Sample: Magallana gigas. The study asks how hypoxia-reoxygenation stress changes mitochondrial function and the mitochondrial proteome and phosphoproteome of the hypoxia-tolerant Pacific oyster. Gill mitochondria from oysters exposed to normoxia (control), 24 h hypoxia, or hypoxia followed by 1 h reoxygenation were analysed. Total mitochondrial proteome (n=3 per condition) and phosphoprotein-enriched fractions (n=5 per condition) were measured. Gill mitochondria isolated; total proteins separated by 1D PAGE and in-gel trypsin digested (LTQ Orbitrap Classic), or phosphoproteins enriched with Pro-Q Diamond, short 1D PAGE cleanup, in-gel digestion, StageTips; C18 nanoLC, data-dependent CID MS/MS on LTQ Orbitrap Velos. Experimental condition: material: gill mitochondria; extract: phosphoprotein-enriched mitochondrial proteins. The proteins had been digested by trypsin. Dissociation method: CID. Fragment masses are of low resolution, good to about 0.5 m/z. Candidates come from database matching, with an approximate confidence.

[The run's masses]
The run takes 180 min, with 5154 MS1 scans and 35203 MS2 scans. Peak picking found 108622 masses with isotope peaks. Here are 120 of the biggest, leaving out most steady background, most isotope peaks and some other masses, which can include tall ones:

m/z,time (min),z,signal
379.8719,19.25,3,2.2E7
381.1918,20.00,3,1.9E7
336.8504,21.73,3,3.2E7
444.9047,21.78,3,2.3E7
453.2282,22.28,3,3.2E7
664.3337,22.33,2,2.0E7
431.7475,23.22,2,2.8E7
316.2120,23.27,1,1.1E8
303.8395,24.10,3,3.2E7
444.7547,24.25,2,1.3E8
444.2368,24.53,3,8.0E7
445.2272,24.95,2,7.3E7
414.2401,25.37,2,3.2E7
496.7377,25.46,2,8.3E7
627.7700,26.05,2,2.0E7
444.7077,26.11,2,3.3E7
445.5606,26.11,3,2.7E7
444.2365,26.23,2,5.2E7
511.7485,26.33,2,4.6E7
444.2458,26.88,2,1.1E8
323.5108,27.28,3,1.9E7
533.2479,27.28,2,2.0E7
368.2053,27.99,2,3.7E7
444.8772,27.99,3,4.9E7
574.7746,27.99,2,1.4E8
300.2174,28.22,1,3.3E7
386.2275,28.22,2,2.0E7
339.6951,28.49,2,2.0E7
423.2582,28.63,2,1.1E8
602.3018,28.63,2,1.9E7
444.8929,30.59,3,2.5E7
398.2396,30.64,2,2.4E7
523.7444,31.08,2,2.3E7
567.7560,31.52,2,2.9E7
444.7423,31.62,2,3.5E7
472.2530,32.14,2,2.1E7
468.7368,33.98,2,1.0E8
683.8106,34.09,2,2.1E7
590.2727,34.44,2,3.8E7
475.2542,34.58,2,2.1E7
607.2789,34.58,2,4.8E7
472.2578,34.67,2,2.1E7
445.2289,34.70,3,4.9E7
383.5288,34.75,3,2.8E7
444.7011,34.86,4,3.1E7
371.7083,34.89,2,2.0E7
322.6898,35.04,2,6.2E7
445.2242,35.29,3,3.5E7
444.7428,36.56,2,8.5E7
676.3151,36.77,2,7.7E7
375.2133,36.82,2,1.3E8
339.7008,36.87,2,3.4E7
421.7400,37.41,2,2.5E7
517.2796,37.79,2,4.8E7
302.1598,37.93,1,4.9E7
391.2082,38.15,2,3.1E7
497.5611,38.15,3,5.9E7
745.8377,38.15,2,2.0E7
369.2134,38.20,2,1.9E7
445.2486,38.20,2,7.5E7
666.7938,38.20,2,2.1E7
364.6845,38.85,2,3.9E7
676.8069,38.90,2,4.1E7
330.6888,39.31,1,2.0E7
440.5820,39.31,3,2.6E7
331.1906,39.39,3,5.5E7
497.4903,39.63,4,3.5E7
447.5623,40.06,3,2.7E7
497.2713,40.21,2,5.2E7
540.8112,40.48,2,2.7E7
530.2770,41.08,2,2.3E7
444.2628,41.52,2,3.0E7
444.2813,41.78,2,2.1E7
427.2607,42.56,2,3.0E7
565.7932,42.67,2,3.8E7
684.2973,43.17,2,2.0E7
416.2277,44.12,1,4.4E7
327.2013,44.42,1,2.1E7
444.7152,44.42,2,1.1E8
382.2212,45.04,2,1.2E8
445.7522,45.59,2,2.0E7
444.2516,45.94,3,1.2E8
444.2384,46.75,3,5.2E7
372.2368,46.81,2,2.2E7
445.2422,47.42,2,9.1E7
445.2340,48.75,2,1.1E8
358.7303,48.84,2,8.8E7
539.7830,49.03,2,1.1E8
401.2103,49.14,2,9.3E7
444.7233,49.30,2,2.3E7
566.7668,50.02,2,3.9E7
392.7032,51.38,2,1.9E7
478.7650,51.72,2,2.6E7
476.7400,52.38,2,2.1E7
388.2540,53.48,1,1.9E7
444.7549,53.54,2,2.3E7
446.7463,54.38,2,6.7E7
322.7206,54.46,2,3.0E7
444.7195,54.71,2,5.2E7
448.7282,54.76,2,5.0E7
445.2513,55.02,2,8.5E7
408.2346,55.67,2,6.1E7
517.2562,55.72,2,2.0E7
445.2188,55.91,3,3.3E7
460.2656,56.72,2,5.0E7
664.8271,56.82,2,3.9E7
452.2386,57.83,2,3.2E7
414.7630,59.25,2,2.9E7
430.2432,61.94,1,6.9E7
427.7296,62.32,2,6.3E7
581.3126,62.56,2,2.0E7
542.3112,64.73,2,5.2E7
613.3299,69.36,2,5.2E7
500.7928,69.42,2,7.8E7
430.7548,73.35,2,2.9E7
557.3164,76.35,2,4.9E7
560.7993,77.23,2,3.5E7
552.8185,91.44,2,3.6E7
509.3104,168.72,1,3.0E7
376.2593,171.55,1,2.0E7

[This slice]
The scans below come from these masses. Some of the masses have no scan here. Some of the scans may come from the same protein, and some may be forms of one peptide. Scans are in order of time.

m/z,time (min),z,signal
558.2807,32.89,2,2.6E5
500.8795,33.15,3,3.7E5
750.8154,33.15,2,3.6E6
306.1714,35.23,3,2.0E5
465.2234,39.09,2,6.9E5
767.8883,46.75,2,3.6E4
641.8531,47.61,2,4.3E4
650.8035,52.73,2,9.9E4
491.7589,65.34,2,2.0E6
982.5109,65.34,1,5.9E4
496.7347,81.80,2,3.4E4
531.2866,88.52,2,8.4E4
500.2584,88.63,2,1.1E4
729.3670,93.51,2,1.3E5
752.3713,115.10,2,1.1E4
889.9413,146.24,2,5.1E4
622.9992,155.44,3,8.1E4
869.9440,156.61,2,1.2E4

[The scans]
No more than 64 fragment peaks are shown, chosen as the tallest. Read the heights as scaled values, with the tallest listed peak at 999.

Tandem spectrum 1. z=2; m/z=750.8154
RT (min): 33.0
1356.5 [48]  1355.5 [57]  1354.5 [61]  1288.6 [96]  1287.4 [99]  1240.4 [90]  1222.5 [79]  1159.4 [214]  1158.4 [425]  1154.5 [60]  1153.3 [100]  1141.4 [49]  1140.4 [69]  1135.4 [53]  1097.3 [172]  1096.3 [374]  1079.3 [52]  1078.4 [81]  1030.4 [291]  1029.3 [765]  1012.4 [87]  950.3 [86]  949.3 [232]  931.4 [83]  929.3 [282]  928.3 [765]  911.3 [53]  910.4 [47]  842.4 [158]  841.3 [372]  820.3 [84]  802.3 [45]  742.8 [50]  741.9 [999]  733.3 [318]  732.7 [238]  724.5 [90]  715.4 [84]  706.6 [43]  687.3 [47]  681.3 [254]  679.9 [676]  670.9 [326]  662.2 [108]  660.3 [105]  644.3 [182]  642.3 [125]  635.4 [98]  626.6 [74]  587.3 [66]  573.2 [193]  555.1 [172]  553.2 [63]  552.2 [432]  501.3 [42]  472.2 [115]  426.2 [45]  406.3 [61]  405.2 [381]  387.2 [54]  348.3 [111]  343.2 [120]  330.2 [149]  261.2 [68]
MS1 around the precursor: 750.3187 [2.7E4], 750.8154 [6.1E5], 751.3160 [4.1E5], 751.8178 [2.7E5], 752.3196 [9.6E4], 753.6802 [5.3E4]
Peaks accounted for: {"y2+": 261.2, "y3-H2O+": 330.2, "b4+": 343.2, "y3+": 348.3, "y4-H2O+": 387.2, "y4+": 405.2, "y4+ isotope": 406.3, "b5+": 472.2, "y5+": 552.2, "y5+ isotope": 553.2, "b6-H2O+": 555.1, "b6+": 573.2, "y11-H2O++": 635.4, "b7-H2O+": 642.3, "y11++": 644.3, "b7+": 660.3, "y12-H2O++": 670.9, "y12++": 679.9, "y6+": 681.3, "y13++": 715.4, "parent-H2O++": 741.9, "b8-H2O+": 802.3, "b8+": 820.3, "y7+": 841.3, "y7+ isotope": 842.4, "y8-H2O+": 910.4, "y8-NH3+": 911.3, "y8+": 928.3, "y8+ isotope": 929.3, "b9-H2O+": 931.4, "b9+": 949.3, "b9+ isotope": 950.3, "y9-NH3+": 1012.4, "y9+": 1029.3, "y9+ isotope": 1030.4, "b10-H2O+": 1078.4, "b10-H2O+ isotope": 1079.3, "b10+": 1096.3, "b10+ isotope": 1097.3, "b11-H2O+": 1135.4, "y10-H2O+": 1140.4, "b11+": 1153.3, "b11+ isotope": 1154.5, "y10+": 1158.4, "y10+ isotope": 1159.4, "b12-H2O+": 1222.5, "b12+": 1240.4, "y11+": 1287.4, "y11+ isotope": 1288.6, "b13+": 1354.5, "b13+ isotope": 1355.5}
Matches:
  AAAEETSC[Carbamidomethyl]EFGSNK (prob. 99%)
Protein: Phosphate carrier protein, mitochondrial (CGI_10012871, K1QYT5, Magallana gigas)

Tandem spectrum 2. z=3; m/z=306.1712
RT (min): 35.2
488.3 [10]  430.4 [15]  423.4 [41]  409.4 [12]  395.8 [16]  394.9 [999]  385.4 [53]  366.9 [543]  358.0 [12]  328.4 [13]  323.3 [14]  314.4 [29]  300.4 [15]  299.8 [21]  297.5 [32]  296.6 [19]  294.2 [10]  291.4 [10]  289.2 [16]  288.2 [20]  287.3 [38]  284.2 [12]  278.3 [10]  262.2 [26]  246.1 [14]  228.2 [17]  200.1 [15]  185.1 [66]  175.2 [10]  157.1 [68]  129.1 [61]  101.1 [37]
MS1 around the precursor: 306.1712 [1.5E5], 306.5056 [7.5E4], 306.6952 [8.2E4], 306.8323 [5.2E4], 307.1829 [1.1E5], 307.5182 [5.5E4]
Peaks accounted for: {"y1-H2O+": 129.1, "a2+": 157.1, "b2+": 185.1, "y2+": 262.2, "b3+": 314.4, "y6++": 366.9}
Matches:
  IAEDIIDK (prob. 70%)
  GAYHLLSR (prob. 15%)
More than one peptide fits the precursor and some of the fragments.
Protein: Cytochrome P450 4F22 (CGI_10014171, K1QBP4, Magallana gigas), if the peptide is right

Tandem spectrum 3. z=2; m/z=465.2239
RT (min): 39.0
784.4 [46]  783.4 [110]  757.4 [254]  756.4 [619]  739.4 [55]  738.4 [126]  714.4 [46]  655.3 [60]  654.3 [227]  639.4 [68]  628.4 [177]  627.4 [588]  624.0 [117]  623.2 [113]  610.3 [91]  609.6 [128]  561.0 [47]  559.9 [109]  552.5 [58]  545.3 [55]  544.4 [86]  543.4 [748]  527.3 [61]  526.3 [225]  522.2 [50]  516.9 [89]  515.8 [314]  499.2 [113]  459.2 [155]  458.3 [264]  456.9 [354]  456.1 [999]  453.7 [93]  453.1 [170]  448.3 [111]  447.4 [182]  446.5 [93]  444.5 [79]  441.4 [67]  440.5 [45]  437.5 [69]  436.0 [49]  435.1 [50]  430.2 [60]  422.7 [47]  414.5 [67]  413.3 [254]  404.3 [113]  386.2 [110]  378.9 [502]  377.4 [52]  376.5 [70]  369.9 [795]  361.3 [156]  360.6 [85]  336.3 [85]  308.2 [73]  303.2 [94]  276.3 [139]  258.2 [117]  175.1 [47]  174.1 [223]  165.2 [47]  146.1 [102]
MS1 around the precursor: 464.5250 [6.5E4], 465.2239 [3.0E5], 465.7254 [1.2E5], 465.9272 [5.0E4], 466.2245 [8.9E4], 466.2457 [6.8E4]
Peaks accounted for: {"a1+": 146.1, "b1+": 174.1, "y2-H2O+": 258.2, "y2+": 276.3, "b2+": 303.2, "y6++": 378.9, "b3-H2O+": 386.2, "b3+": 404.3, "y3+": 413.3, "y3+ isotope": 414.5, "parent-H2O++": 456.1, "b4-H2O+": 499.2, "y4+": 526.3, "y4+ isotope": 527.3, "y5-NH3+": 610.3, "y5+": 627.4, "y5+ isotope": 628.4, "b5+": 654.3, "b5+ isotope": 655.3, "y6-H2O+": 738.4, "y6+": 756.4, "y6+ isotope": 757.4, "b6+": 783.4, "b6+ isotope": 784.4}
Matches:
  [Acetyl]-METIHEK (prob. 99%)
Protein: Adipose-secreted signaling protein (A0A8W8ILY3, Magallana gigas)

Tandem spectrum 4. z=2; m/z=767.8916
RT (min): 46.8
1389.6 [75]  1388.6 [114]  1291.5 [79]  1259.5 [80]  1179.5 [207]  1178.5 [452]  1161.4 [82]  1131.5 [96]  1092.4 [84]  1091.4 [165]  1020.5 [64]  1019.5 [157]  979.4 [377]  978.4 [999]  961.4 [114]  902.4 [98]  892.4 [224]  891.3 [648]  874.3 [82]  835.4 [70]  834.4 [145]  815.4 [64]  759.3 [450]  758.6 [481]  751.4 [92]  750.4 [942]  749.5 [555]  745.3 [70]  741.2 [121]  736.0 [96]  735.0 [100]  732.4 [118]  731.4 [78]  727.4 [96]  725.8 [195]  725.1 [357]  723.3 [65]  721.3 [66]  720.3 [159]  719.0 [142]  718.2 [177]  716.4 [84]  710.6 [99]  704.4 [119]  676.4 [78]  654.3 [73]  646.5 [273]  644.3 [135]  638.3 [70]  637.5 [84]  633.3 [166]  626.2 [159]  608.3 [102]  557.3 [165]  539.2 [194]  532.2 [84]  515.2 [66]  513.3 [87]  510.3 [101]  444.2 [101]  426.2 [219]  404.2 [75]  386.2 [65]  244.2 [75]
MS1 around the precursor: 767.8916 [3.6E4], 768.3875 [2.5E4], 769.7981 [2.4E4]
Peaks accounted for: {"b3+": 244.2, "y3-H2O+": 386.2, "y3+": 404.2, "b5-H2O+": 426.2, "b5+": 444.2, "y4-NH3+": 515.2, "y4+": 532.2, "b6-H2O+": 539.2, "b6+": 557.3, "b7-H2O+": 626.2, "y5+": 633.3, "b7+": 644.3, "y12++": 646.5, "y6+": 720.3, "y6+ isotope": 721.3, "parent-H2O++": 758.6, "b9+": 815.4, "y7+": 834.4, "y7+ isotope": 835.4, "y8-NH3+": 874.3, "y8+": 891.3, "y8+ isotope": 892.4, "b10+": 902.4, "y9-NH3+": 961.4, "y9+": 978.4, "y9+ isotope": 979.4, "y10+": 1091.4, "y10+ isotope": 1092.4, "b12+": 1131.5, "y11+": 1178.5, "y11+ isotope": 1179.5, "b13+": 1259.5, "y12+": 1291.5, "b14+": 1388.6, "b14+ isotope": 1389.6}
Matches:
  SGVISLSGNSTQQEK (prob. 99%)
Protein: RNA-polymerase II-associated protein 3-like C-terminal domain-containing protein (A0A8W8MQY6, Magallana gigas)

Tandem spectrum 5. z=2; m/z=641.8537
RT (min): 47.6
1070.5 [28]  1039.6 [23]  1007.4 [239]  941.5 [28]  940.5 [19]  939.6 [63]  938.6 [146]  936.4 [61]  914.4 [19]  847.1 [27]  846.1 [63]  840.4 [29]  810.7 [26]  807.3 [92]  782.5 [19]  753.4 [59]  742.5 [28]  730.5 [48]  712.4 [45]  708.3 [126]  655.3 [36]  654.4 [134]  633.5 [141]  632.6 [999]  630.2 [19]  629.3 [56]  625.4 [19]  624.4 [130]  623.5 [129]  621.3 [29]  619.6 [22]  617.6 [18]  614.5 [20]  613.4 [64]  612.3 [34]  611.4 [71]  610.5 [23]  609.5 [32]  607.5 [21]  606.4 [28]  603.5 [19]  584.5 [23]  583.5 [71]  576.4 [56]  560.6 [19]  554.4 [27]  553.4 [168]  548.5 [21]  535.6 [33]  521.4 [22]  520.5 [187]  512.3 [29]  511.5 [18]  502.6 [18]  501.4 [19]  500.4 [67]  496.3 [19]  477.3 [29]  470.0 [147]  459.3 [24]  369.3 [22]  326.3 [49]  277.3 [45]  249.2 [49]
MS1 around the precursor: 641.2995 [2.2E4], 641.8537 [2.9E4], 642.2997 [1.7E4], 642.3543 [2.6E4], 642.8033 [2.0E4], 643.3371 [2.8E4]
Peaks accounted for: {"y3+": 369.3, "b5-H2O+": 512.3, "y5+": 553.4, "y5+ isotope": 554.4, "b6-H2O+": 611.4, "b6-H2O+ isotope": 612.3, "b6+": 629.3, "b6+ isotope": 630.2, "parent-H2O++": 632.6, "y6+": 654.4, "y6+ isotope": 655.3, "b7-H2O+": 712.4, "b7+": 730.5, "y7+": 753.4, "y8+": 840.4, "y9+": 941.5, "y10+": 1070.5}
Matches:
  LVETSVTPSPPR (prob. 99%)
Protein: Transmembrane protein 106B (A0A8W8MBJ3, Magallana gigas)

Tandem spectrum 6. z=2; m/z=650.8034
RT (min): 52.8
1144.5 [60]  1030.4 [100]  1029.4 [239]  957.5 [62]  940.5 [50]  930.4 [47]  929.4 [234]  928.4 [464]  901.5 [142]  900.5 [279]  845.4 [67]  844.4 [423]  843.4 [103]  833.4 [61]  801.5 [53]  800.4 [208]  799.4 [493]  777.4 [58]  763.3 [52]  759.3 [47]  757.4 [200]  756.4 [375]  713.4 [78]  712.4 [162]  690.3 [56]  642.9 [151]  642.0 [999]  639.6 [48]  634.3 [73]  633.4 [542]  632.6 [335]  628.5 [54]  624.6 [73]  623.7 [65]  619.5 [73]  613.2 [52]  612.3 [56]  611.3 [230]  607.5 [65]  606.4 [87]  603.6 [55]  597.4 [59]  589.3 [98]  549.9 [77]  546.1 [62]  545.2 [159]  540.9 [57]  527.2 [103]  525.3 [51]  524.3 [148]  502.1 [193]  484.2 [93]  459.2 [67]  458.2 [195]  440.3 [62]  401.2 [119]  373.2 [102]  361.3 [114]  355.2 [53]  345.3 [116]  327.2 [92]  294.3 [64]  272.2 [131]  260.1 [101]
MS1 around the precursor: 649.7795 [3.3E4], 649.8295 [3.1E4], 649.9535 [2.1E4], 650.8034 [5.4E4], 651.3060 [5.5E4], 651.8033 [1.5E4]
Peaks accounted for: {"b3+": 260.1, "a4+": 345.3, "b4-H2O+": 355.2, "y3+": 361.3, "b4+": 373.2, "b5-H2O+": 484.2, "b5+": 502.1, "y4+": 524.3, "y4+ isotope": 525.3, "y10++": 549.9, "b6+": 589.3, "y5+": 611.3, "y5+ isotope": 612.3, "parent-H2O++": 642.0, "b7+": 690.3, "y6+": 712.4, "y6+ isotope": 713.4, "b8-H2O+": 759.3, "b8+": 777.4, "y7+": 799.4, "y7+ isotope": 800.4, "y8+": 928.4, "y8+ isotope": 929.4, "b9+": 940.5}
Matches:
  SDGLESTSYSVR (prob. 99%)
Protein: Protocadherin Fat 4 (CGI_10011029, K1QB61, Magallana gigas)

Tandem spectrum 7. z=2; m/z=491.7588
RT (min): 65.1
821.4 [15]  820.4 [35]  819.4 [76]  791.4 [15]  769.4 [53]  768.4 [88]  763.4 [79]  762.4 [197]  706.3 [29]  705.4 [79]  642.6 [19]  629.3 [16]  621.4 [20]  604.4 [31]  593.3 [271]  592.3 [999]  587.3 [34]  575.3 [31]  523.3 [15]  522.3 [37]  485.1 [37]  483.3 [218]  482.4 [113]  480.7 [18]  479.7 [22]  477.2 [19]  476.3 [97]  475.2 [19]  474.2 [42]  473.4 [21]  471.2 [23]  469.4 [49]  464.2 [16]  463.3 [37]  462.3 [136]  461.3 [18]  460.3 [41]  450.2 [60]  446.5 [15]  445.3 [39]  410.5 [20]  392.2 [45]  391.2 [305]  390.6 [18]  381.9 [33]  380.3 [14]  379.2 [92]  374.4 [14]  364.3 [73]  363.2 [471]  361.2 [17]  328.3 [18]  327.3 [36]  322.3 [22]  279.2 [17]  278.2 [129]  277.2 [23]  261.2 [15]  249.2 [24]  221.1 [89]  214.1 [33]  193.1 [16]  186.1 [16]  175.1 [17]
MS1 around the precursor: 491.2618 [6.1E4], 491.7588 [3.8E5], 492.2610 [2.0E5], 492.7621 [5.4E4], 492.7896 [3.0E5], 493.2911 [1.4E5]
Peaks accounted for: {"b2+": 221.1, "b3+": 278.2, "y2+": 322.3, "a4+": 363.2, "y3+": 379.2, "y3+ isotope": 380.3, "b4+": 391.2, "b4+ isotope": 392.2, "a5+": 462.3, "y4-NH3+": 476.3, "y4-NH3+ isotope": 477.2, "y5-NH3+": 575.3, "b6-NH3+": 587.3, "y5+": 592.3, "y5+ isotope": 593.3, "b6+": 604.4, "y6+": 705.4, "y6+ isotope": 706.3, "y7+": 762.4, "y7+ isotope": 763.4, "y8+": 819.4, "y8+ isotope": 820.4}
Matches:
  YGGIVNGFR (prob. 99%)
Protein: Phosphate carrier protein, mitochondrial (CGI_10012871, K1QYT5, Magallana gigas)

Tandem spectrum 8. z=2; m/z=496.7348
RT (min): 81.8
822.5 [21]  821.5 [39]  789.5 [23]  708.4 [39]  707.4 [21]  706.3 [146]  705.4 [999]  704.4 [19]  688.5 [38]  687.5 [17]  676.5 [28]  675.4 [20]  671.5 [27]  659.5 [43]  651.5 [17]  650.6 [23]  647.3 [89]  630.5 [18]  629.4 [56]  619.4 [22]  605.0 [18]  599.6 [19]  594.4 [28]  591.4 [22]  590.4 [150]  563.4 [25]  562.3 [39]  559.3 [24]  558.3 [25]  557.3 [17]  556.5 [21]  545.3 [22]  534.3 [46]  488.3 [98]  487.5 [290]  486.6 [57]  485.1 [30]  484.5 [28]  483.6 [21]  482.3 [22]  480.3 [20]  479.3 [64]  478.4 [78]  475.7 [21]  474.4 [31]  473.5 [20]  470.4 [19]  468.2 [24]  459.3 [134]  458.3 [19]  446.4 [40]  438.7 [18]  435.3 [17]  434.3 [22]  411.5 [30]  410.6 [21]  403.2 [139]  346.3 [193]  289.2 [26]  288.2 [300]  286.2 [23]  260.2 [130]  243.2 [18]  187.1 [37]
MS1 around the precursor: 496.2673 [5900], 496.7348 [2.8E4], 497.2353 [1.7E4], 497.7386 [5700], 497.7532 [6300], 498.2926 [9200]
Peaks accounted for: {"a2+": 260.2, "b2+": 288.2, "y2+": 289.2, "y3+": 346.3, "b3+": 403.2, "y4+": 459.3, "parent-H2O++": 487.5, "b4+": 534.3, "y5+": 590.4, "y5+ isotope": 591.4, "a5+": 619.4, "b5-H2O+": 629.4, "b5-H2O+ isotope": 630.5, "b5+": 647.3, "y6-NH3+": 688.5, "b6+": 704.4, "y6+": 705.4, "y6+ isotope": 706.3}
Matches:
  TWDMLGNR (prob. 99%)
Protein: Membrane magnesium transporter (CGI_10012374, K1PHS9, Magallana gigas)

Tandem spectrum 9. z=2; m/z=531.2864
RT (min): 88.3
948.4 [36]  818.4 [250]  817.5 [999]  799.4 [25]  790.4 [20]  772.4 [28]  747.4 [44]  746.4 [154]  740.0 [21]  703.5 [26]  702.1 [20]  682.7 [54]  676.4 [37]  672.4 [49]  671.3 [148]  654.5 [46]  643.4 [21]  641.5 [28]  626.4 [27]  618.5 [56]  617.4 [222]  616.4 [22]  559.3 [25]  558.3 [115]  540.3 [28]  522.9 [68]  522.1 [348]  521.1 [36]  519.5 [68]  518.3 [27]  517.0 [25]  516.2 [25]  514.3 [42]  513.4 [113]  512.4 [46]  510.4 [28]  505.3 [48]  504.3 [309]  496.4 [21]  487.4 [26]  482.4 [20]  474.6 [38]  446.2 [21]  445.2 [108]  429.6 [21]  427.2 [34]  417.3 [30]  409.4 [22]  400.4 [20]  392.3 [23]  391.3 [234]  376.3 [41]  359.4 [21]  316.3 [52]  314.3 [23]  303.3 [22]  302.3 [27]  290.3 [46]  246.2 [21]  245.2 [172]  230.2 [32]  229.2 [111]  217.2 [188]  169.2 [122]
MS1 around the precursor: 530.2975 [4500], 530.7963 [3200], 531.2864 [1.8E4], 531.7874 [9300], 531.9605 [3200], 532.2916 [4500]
Peaks accounted for: {"a2+": 217.2, "b2+": 245.2, "y2+": 290.3, "b3+": 316.3, "y3+": 391.3, "y3+ isotope": 392.3, "b4-H2O+": 427.2, "b4+": 445.2, "b4+ isotope": 446.2, "y4-NH3+": 487.4, "y4+": 504.3, "y4+ isotope": 505.3, "parent-H2O++": 522.1, "b5-H2O+": 540.3, "b5+": 558.3, "b5+ isotope": 559.3, "y5+": 617.4, "y5+ isotope": 618.5, "a6+": 643.4, "b6+": 671.3, "b6+ isotope": 672.4, "y6+": 746.4, "y6+ isotope": 747.4, "b7+": 772.4, "y7-H2O+": 799.4, "y7+": 817.5, "y7+ isotope": 818.4, "y8+": 948.4}
Matches:
  LMAELLTDR (prob. 99%)
Protein: Band 7 domain-containing protein (A0A8W8KSX2, Magallana gigas)

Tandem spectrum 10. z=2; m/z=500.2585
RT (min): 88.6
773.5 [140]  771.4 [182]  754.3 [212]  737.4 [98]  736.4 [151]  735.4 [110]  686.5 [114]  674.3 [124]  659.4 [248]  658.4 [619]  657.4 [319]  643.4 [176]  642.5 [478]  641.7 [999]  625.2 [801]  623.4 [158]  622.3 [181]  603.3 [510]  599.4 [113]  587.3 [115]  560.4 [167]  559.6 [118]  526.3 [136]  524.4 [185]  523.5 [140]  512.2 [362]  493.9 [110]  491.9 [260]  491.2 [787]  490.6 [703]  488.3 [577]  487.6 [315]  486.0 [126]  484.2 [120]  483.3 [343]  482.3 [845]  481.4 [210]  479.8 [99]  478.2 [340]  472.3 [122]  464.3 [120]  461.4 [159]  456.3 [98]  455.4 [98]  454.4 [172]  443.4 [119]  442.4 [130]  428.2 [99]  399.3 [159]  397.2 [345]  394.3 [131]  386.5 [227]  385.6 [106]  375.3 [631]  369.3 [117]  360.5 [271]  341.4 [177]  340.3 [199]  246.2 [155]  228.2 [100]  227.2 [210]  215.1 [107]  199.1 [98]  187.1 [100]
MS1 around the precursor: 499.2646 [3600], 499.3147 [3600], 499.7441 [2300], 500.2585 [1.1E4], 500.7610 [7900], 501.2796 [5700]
Peaks accounted for: {"y2+": 246.2, "y3+": 375.3, "y7++": 394.3, "b4+": 397.2, "y4+": 488.3, "parent-H2O++": 491.2, "b5+": 512.2, "y5+": 603.3, "b6+": 625.2, "y6+": 674.3, "b7-H2O+": 736.4, "b7+": 754.3}
Matches:
  [Gln->pyro-Glu]-QTLADIEAR (prob. 99%)
Protein: t-SNARE coiled-coil homology domain-containing protein (A0A8W8JYH1, Magallana gigas)

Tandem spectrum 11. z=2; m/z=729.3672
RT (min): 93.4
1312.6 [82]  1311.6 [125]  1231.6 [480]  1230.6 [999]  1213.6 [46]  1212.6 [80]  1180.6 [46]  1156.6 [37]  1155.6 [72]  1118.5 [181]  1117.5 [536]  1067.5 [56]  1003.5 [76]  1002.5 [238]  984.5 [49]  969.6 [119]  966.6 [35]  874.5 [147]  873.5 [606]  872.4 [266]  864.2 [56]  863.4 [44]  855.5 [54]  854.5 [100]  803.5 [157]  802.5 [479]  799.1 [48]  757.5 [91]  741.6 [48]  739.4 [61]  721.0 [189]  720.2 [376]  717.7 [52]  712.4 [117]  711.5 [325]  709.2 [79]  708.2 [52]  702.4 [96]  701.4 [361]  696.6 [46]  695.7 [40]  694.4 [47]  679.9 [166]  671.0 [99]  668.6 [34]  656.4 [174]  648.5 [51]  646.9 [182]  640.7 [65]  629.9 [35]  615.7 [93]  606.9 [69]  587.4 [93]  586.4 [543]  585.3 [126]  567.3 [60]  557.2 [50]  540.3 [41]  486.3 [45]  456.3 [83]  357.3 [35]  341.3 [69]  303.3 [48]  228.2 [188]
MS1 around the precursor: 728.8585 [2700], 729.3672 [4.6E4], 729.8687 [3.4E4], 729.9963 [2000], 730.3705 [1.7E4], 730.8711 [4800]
Peaks accounted for: {"b2+": 228.2, "y3+": 303.3, "b3+": 341.3, "b4+": 456.3, "b5-H2O+": 567.3, "b5+": 585.3, "y5+": 586.4, "y5+ isotope": 587.4, "b6+": 656.4, "y12-H2O++": 671.0, "y12++": 679.9, "y6+": 701.4, "y6+ isotope": 702.4, "parent-H2O++": 720.2, "b7-H2O+": 739.4, "b7+": 757.5, "y7+": 802.5, "y7+ isotope": 803.5, "b8-H2O+": 854.5, "b8+": 872.4, "y8+": 873.5, "y8+ isotope": 874.5, "b9+": 969.6, "y9-H2O+": 984.5, "y9+": 1002.5, "y9+ isotope": 1003.5, "y10+": 1117.5, "y10+ isotope": 1118.5, "b10+": 1155.6, "b10+ isotope": 1156.6, "b11+": 1212.6, "y11+": 1230.6, "y11+ isotope": 1231.6, "b12+": 1311.6, "b12+ isotope": 1312.6}
Matches:
  VQLDEATDPWGVK (prob. 99%)
Protein: Band 7 domain-containing protein (A0A8W8KSX2, Magallana gigas)

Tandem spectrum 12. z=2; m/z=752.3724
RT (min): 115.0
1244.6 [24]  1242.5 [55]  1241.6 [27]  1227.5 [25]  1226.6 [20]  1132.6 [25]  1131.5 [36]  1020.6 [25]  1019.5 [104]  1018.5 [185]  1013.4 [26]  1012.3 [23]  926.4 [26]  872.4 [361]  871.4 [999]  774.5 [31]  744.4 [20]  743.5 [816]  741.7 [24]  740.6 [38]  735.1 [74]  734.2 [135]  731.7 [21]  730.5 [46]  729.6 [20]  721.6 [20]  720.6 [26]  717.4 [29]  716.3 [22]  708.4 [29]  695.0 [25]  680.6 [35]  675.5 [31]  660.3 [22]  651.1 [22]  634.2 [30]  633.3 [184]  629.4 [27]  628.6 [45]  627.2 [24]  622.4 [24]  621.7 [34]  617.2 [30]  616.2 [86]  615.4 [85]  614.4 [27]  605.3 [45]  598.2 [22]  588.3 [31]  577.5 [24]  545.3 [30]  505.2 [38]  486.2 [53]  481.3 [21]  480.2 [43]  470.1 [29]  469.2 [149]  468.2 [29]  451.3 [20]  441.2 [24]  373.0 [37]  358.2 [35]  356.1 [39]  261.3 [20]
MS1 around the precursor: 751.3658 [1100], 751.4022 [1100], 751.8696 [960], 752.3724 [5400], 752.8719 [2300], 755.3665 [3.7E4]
Peaks accounted for: {"b3-NH3+": 356.1, "y3-NH3+": 358.2, "b3+": 373.0, "b4-H2O+": 468.2, "b4-NH3+": 469.2, "b4-NH3+ isotope": 470.1, "b4+": 486.2, "y5+": 545.3, "a5+": 605.3, "b5-H2O+": 615.4, "b5-NH3+": 616.2, "b5-NH3+ isotope": 617.2, "b5+": 633.3, "b5+ isotope": 634.2, "y6+": 660.3, "y7+": 717.4, "parent-H2O++": 743.5, "y8+": 774.5, "y9+": 871.4, "y9+ isotope": 872.4, "y10+": 1018.5, "y10+ isotope": 1019.5, "y11+": 1131.5, "y11+ isotope": 1132.6, "b12-H2O+": 1226.6, "b12-NH3+": 1227.5, "y12-H2O+": 1242.5, "b12+": 1244.6}
Matches:
  QDELFPGGDLGDLK (prob. 99%)
Protein: Protocadherin Fat 4 (CGI_10011029, K1QB61, Magallana gigas)

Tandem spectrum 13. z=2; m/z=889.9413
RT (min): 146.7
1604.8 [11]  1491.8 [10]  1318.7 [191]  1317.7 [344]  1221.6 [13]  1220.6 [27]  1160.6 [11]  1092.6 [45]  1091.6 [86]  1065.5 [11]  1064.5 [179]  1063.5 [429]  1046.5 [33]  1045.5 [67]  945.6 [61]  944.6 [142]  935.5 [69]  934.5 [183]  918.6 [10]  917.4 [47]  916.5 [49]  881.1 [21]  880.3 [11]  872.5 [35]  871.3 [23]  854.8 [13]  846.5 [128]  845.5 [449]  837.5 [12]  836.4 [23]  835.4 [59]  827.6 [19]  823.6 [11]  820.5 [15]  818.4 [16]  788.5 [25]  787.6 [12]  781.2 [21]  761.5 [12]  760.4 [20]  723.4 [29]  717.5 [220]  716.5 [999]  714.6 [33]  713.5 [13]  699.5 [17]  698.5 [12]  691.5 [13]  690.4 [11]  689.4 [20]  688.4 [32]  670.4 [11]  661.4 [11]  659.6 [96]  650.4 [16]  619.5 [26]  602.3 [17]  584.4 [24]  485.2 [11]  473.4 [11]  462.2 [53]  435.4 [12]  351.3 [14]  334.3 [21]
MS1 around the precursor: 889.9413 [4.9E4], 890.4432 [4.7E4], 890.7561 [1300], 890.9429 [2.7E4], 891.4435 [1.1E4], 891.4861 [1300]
Peaks accounted for: {"b3+": 334.3, "b4+": 462.2, "y5+": 619.5, "y11++": 659.6, "b6+": 688.4, "y12-H2O++": 714.6, "y6+": 716.5, "y6+ isotope": 717.5, "y12++": 723.4, "y13++": 781.2, "b7+": 835.4, "b7+ isotope": 836.4, "y7+": 845.5, "y7+ isotope": 846.5, "parent-H2O++": 881.1, "b8-H2O+": 916.5, "b8+": 934.5, "b8+ isotope": 935.5, "y8+": 944.6, "y8+ isotope": 945.6, "b9-H2O+": 1045.5, "b9+": 1063.5, "b9+ isotope": 1064.5, "y9+": 1091.6, "y9+ isotope": 1092.6, "b10+": 1160.6, "y10+": 1220.6, "y10+ isotope": 1221.6, "y11+": 1317.7, "y11+ isotope": 1318.7, "b14+": 1604.8}
Matches:
  AFDQPEFVEPPSFLR (prob. 99%)
Protein: Protocadherin Fat 4 (CGI_10011029, K1QB61, Magallana gigas)

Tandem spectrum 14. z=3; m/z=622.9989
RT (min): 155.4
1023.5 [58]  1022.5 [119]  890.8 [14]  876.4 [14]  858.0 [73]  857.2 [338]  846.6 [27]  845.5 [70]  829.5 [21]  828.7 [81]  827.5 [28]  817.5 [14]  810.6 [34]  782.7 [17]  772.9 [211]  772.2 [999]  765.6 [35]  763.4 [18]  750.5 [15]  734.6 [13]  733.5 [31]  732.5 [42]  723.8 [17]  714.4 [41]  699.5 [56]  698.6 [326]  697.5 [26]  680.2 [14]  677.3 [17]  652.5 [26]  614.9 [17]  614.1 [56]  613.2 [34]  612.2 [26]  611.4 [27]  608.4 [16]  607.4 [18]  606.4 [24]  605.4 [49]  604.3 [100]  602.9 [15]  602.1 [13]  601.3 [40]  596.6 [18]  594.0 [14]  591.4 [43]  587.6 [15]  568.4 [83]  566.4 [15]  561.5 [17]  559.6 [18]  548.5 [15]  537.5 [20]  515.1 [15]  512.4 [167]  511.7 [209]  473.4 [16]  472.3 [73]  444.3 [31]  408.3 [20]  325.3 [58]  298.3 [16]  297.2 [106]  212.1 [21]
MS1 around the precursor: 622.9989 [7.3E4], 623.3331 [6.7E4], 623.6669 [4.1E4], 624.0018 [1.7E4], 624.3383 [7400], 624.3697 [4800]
Peaks accounted for: {"b3+": 212.1, "a4+": 297.2, "b4+": 325.3, "a5+": 444.3, "b5+": 472.3, "b5+ isotope": 473.4, "y8++": 511.7, "y9++": 568.4, "b6-H2O+": 601.3, "b6-H2O+ isotope": 602.1, "y15+++": 604.3, "y5+": 652.5, "y11++": 698.6, "b7+": 732.5, "y6+": 765.6, "y12++": 772.2, "b8-H2O+": 827.5, "y13++": 828.7, "b8+": 845.5, "b8+ isotope": 846.6, "y14++": 857.2, "y8+": 1022.5, "y8+ isotope": 1023.5}
Matches:
  GPGLFFILPC[Carbamidomethyl]IDDFKK (prob. 99%)
Protein: Band 7 domain-containing protein (A0A8W8KSX2, Magallana gigas)

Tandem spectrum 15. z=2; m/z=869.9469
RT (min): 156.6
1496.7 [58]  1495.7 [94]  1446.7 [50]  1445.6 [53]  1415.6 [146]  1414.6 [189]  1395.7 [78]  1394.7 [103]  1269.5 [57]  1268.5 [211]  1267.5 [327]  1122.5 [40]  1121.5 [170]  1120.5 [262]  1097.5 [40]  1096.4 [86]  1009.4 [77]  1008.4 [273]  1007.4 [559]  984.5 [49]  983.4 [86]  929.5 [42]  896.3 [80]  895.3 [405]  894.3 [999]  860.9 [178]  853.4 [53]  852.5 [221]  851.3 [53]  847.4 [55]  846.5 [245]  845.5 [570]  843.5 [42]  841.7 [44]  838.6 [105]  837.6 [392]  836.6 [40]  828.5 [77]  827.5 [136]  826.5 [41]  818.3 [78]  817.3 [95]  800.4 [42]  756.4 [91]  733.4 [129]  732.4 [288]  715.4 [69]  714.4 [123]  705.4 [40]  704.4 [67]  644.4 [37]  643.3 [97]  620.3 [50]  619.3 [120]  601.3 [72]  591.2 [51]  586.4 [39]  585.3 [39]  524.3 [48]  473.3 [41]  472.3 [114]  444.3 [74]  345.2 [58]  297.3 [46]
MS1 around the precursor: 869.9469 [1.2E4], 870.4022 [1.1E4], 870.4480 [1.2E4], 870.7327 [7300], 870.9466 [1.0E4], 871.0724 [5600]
Relative to scan 14, the neutral mass is about 128.10 Da lighter. Recurring here: that scan's b5+, b7+ and b8+. Shifted by that mass: that scan's y5+ to 524.3 (y4+ here), y8+ to 894.3 (y7+ here).
Peaks accounted for: {"a5+": 444.3, "b5+": 472.3, "b5+ isotope": 473.3, "y4+": 524.3, "a6+": 591.2, "b6-H2O+": 601.3, "b6+": 619.3, "a7+": 704.4, "b7-H2O+": 714.4, "b7-H2O+ isotope": 715.4, "b7+": 732.4, "b7+ isotope": 733.4, "b8-H2O+": 827.5, "b8-H2O+ isotope": 828.5, "b8+": 845.5, "b8+ isotope": 846.5, "parent-H2O++": 860.9, "y7+": 894.3, "y7+ isotope": 895.3, "y8+": 1007.4, "y8+ isotope": 1008.4, "y9+": 1120.5, "y9+ isotope": 1121.5, "y10+": 1267.5, "y10+ isotope": 1268.5, "y11+": 1414.6, "y11+ isotope": 1415.6, "b13+": 1445.6, "b13+ isotope": 1446.7}
Matches:
  GPGLFFILPC[Carbamidomethyl]IDDFK (prob. 99%)
Protein: Band 7 domain-containing protein (A0A8W8KSX2, Magallana gigas)

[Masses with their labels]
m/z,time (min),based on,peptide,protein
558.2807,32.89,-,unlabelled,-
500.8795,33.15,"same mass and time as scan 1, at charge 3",AAAEETSC[Carbamidomethyl]EFGSNK,"Phosphate carrier protein, mitochondrial (K1QYT5)"
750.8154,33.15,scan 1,AAAEETSC[Carbamidomethyl]EFGSNK,"Phosphate carrier protein, mitochondrial (K1QYT5)"
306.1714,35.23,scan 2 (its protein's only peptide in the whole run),IAEDIIDK (uncertain),"Cytochrome P450 4F22 (K1QBP4), if the peptide is right (rests on one peptide)"
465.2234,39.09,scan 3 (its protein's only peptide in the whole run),[Acetyl]-METIHEK,Adipose-secreted signaling protein (A0A8W8ILY3) (rests on one peptide)
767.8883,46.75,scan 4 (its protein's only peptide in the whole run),SGVISLSGNSTQQEK,RNA-polymerase II-associated protein 3-like C-terminal domain-containing protein (A0A8W8MQY6) (rests on one peptide)
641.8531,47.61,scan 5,LVETSVTPSPPR,Transmembrane protein 106B (A0A8W8MBJ3)
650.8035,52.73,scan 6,SDGLESTSYSVR,Protocadherin Fat 4 (K1QB61)
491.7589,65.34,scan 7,YGGIVNGFR,"Phosphate carrier protein, mitochondrial (K1QYT5)"
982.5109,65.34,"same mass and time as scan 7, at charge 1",YGGIVNGFR,"Phosphate carrier protein, mitochondrial (K1QYT5)"
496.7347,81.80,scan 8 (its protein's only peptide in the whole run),TWDMLGNR,Membrane magnesium transporter (K1PHS9) (rests on one peptide)
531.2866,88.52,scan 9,LMAELLTDR,Band 7 domain-containing protein (A0A8W8KSX2)
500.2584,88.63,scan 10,[Gln->pyro-Glu]-QTLADIEAR,t-SNARE coiled-coil homology domain-containing protein (A0A8W8JYH1)
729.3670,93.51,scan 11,VQLDEATDPWGVK,Band 7 domain-containing protein (A0A8W8KSX2)
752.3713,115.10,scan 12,QDELFPGGDLGDLK,Protocadherin Fat 4 (K1QB61)
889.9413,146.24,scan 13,AFDQPEFVEPPSFLR,Protocadherin Fat 4 (K1QB61)
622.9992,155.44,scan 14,GPGLFFILPC[Carbamidomethyl]IDDFKK,Band 7 domain-containing protein (A0A8W8KSX2)
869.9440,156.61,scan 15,GPGLFFILPC[Carbamidomethyl]IDDFK,Band 7 domain-containing protein (A0A8W8KSX2)

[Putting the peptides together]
- Scans 1 and 7: 2 peptides of Phosphate carrier protein, mitochondrial (CGI_10012871, K1QYT5, Magallana gigas). These scans cover residues 191-204 and 241-249 of its 503 residues.
- Scans 6, 12 and 13: 3 peptides of Protocadherin Fat 4 (CGI_10011029, K1QB61, Magallana gigas). These scans cover residues 5153-5164, 6369-6382 and 6463-6477 of its 6554 residues.
- Scans 9, 11, 14 and 15: 4 peptides of Band 7 domain-containing protein (A0A8W8KSX2, Magallana gigas). These scans cover residues 78-93, 159-167 and 176-188 of its 282 residues.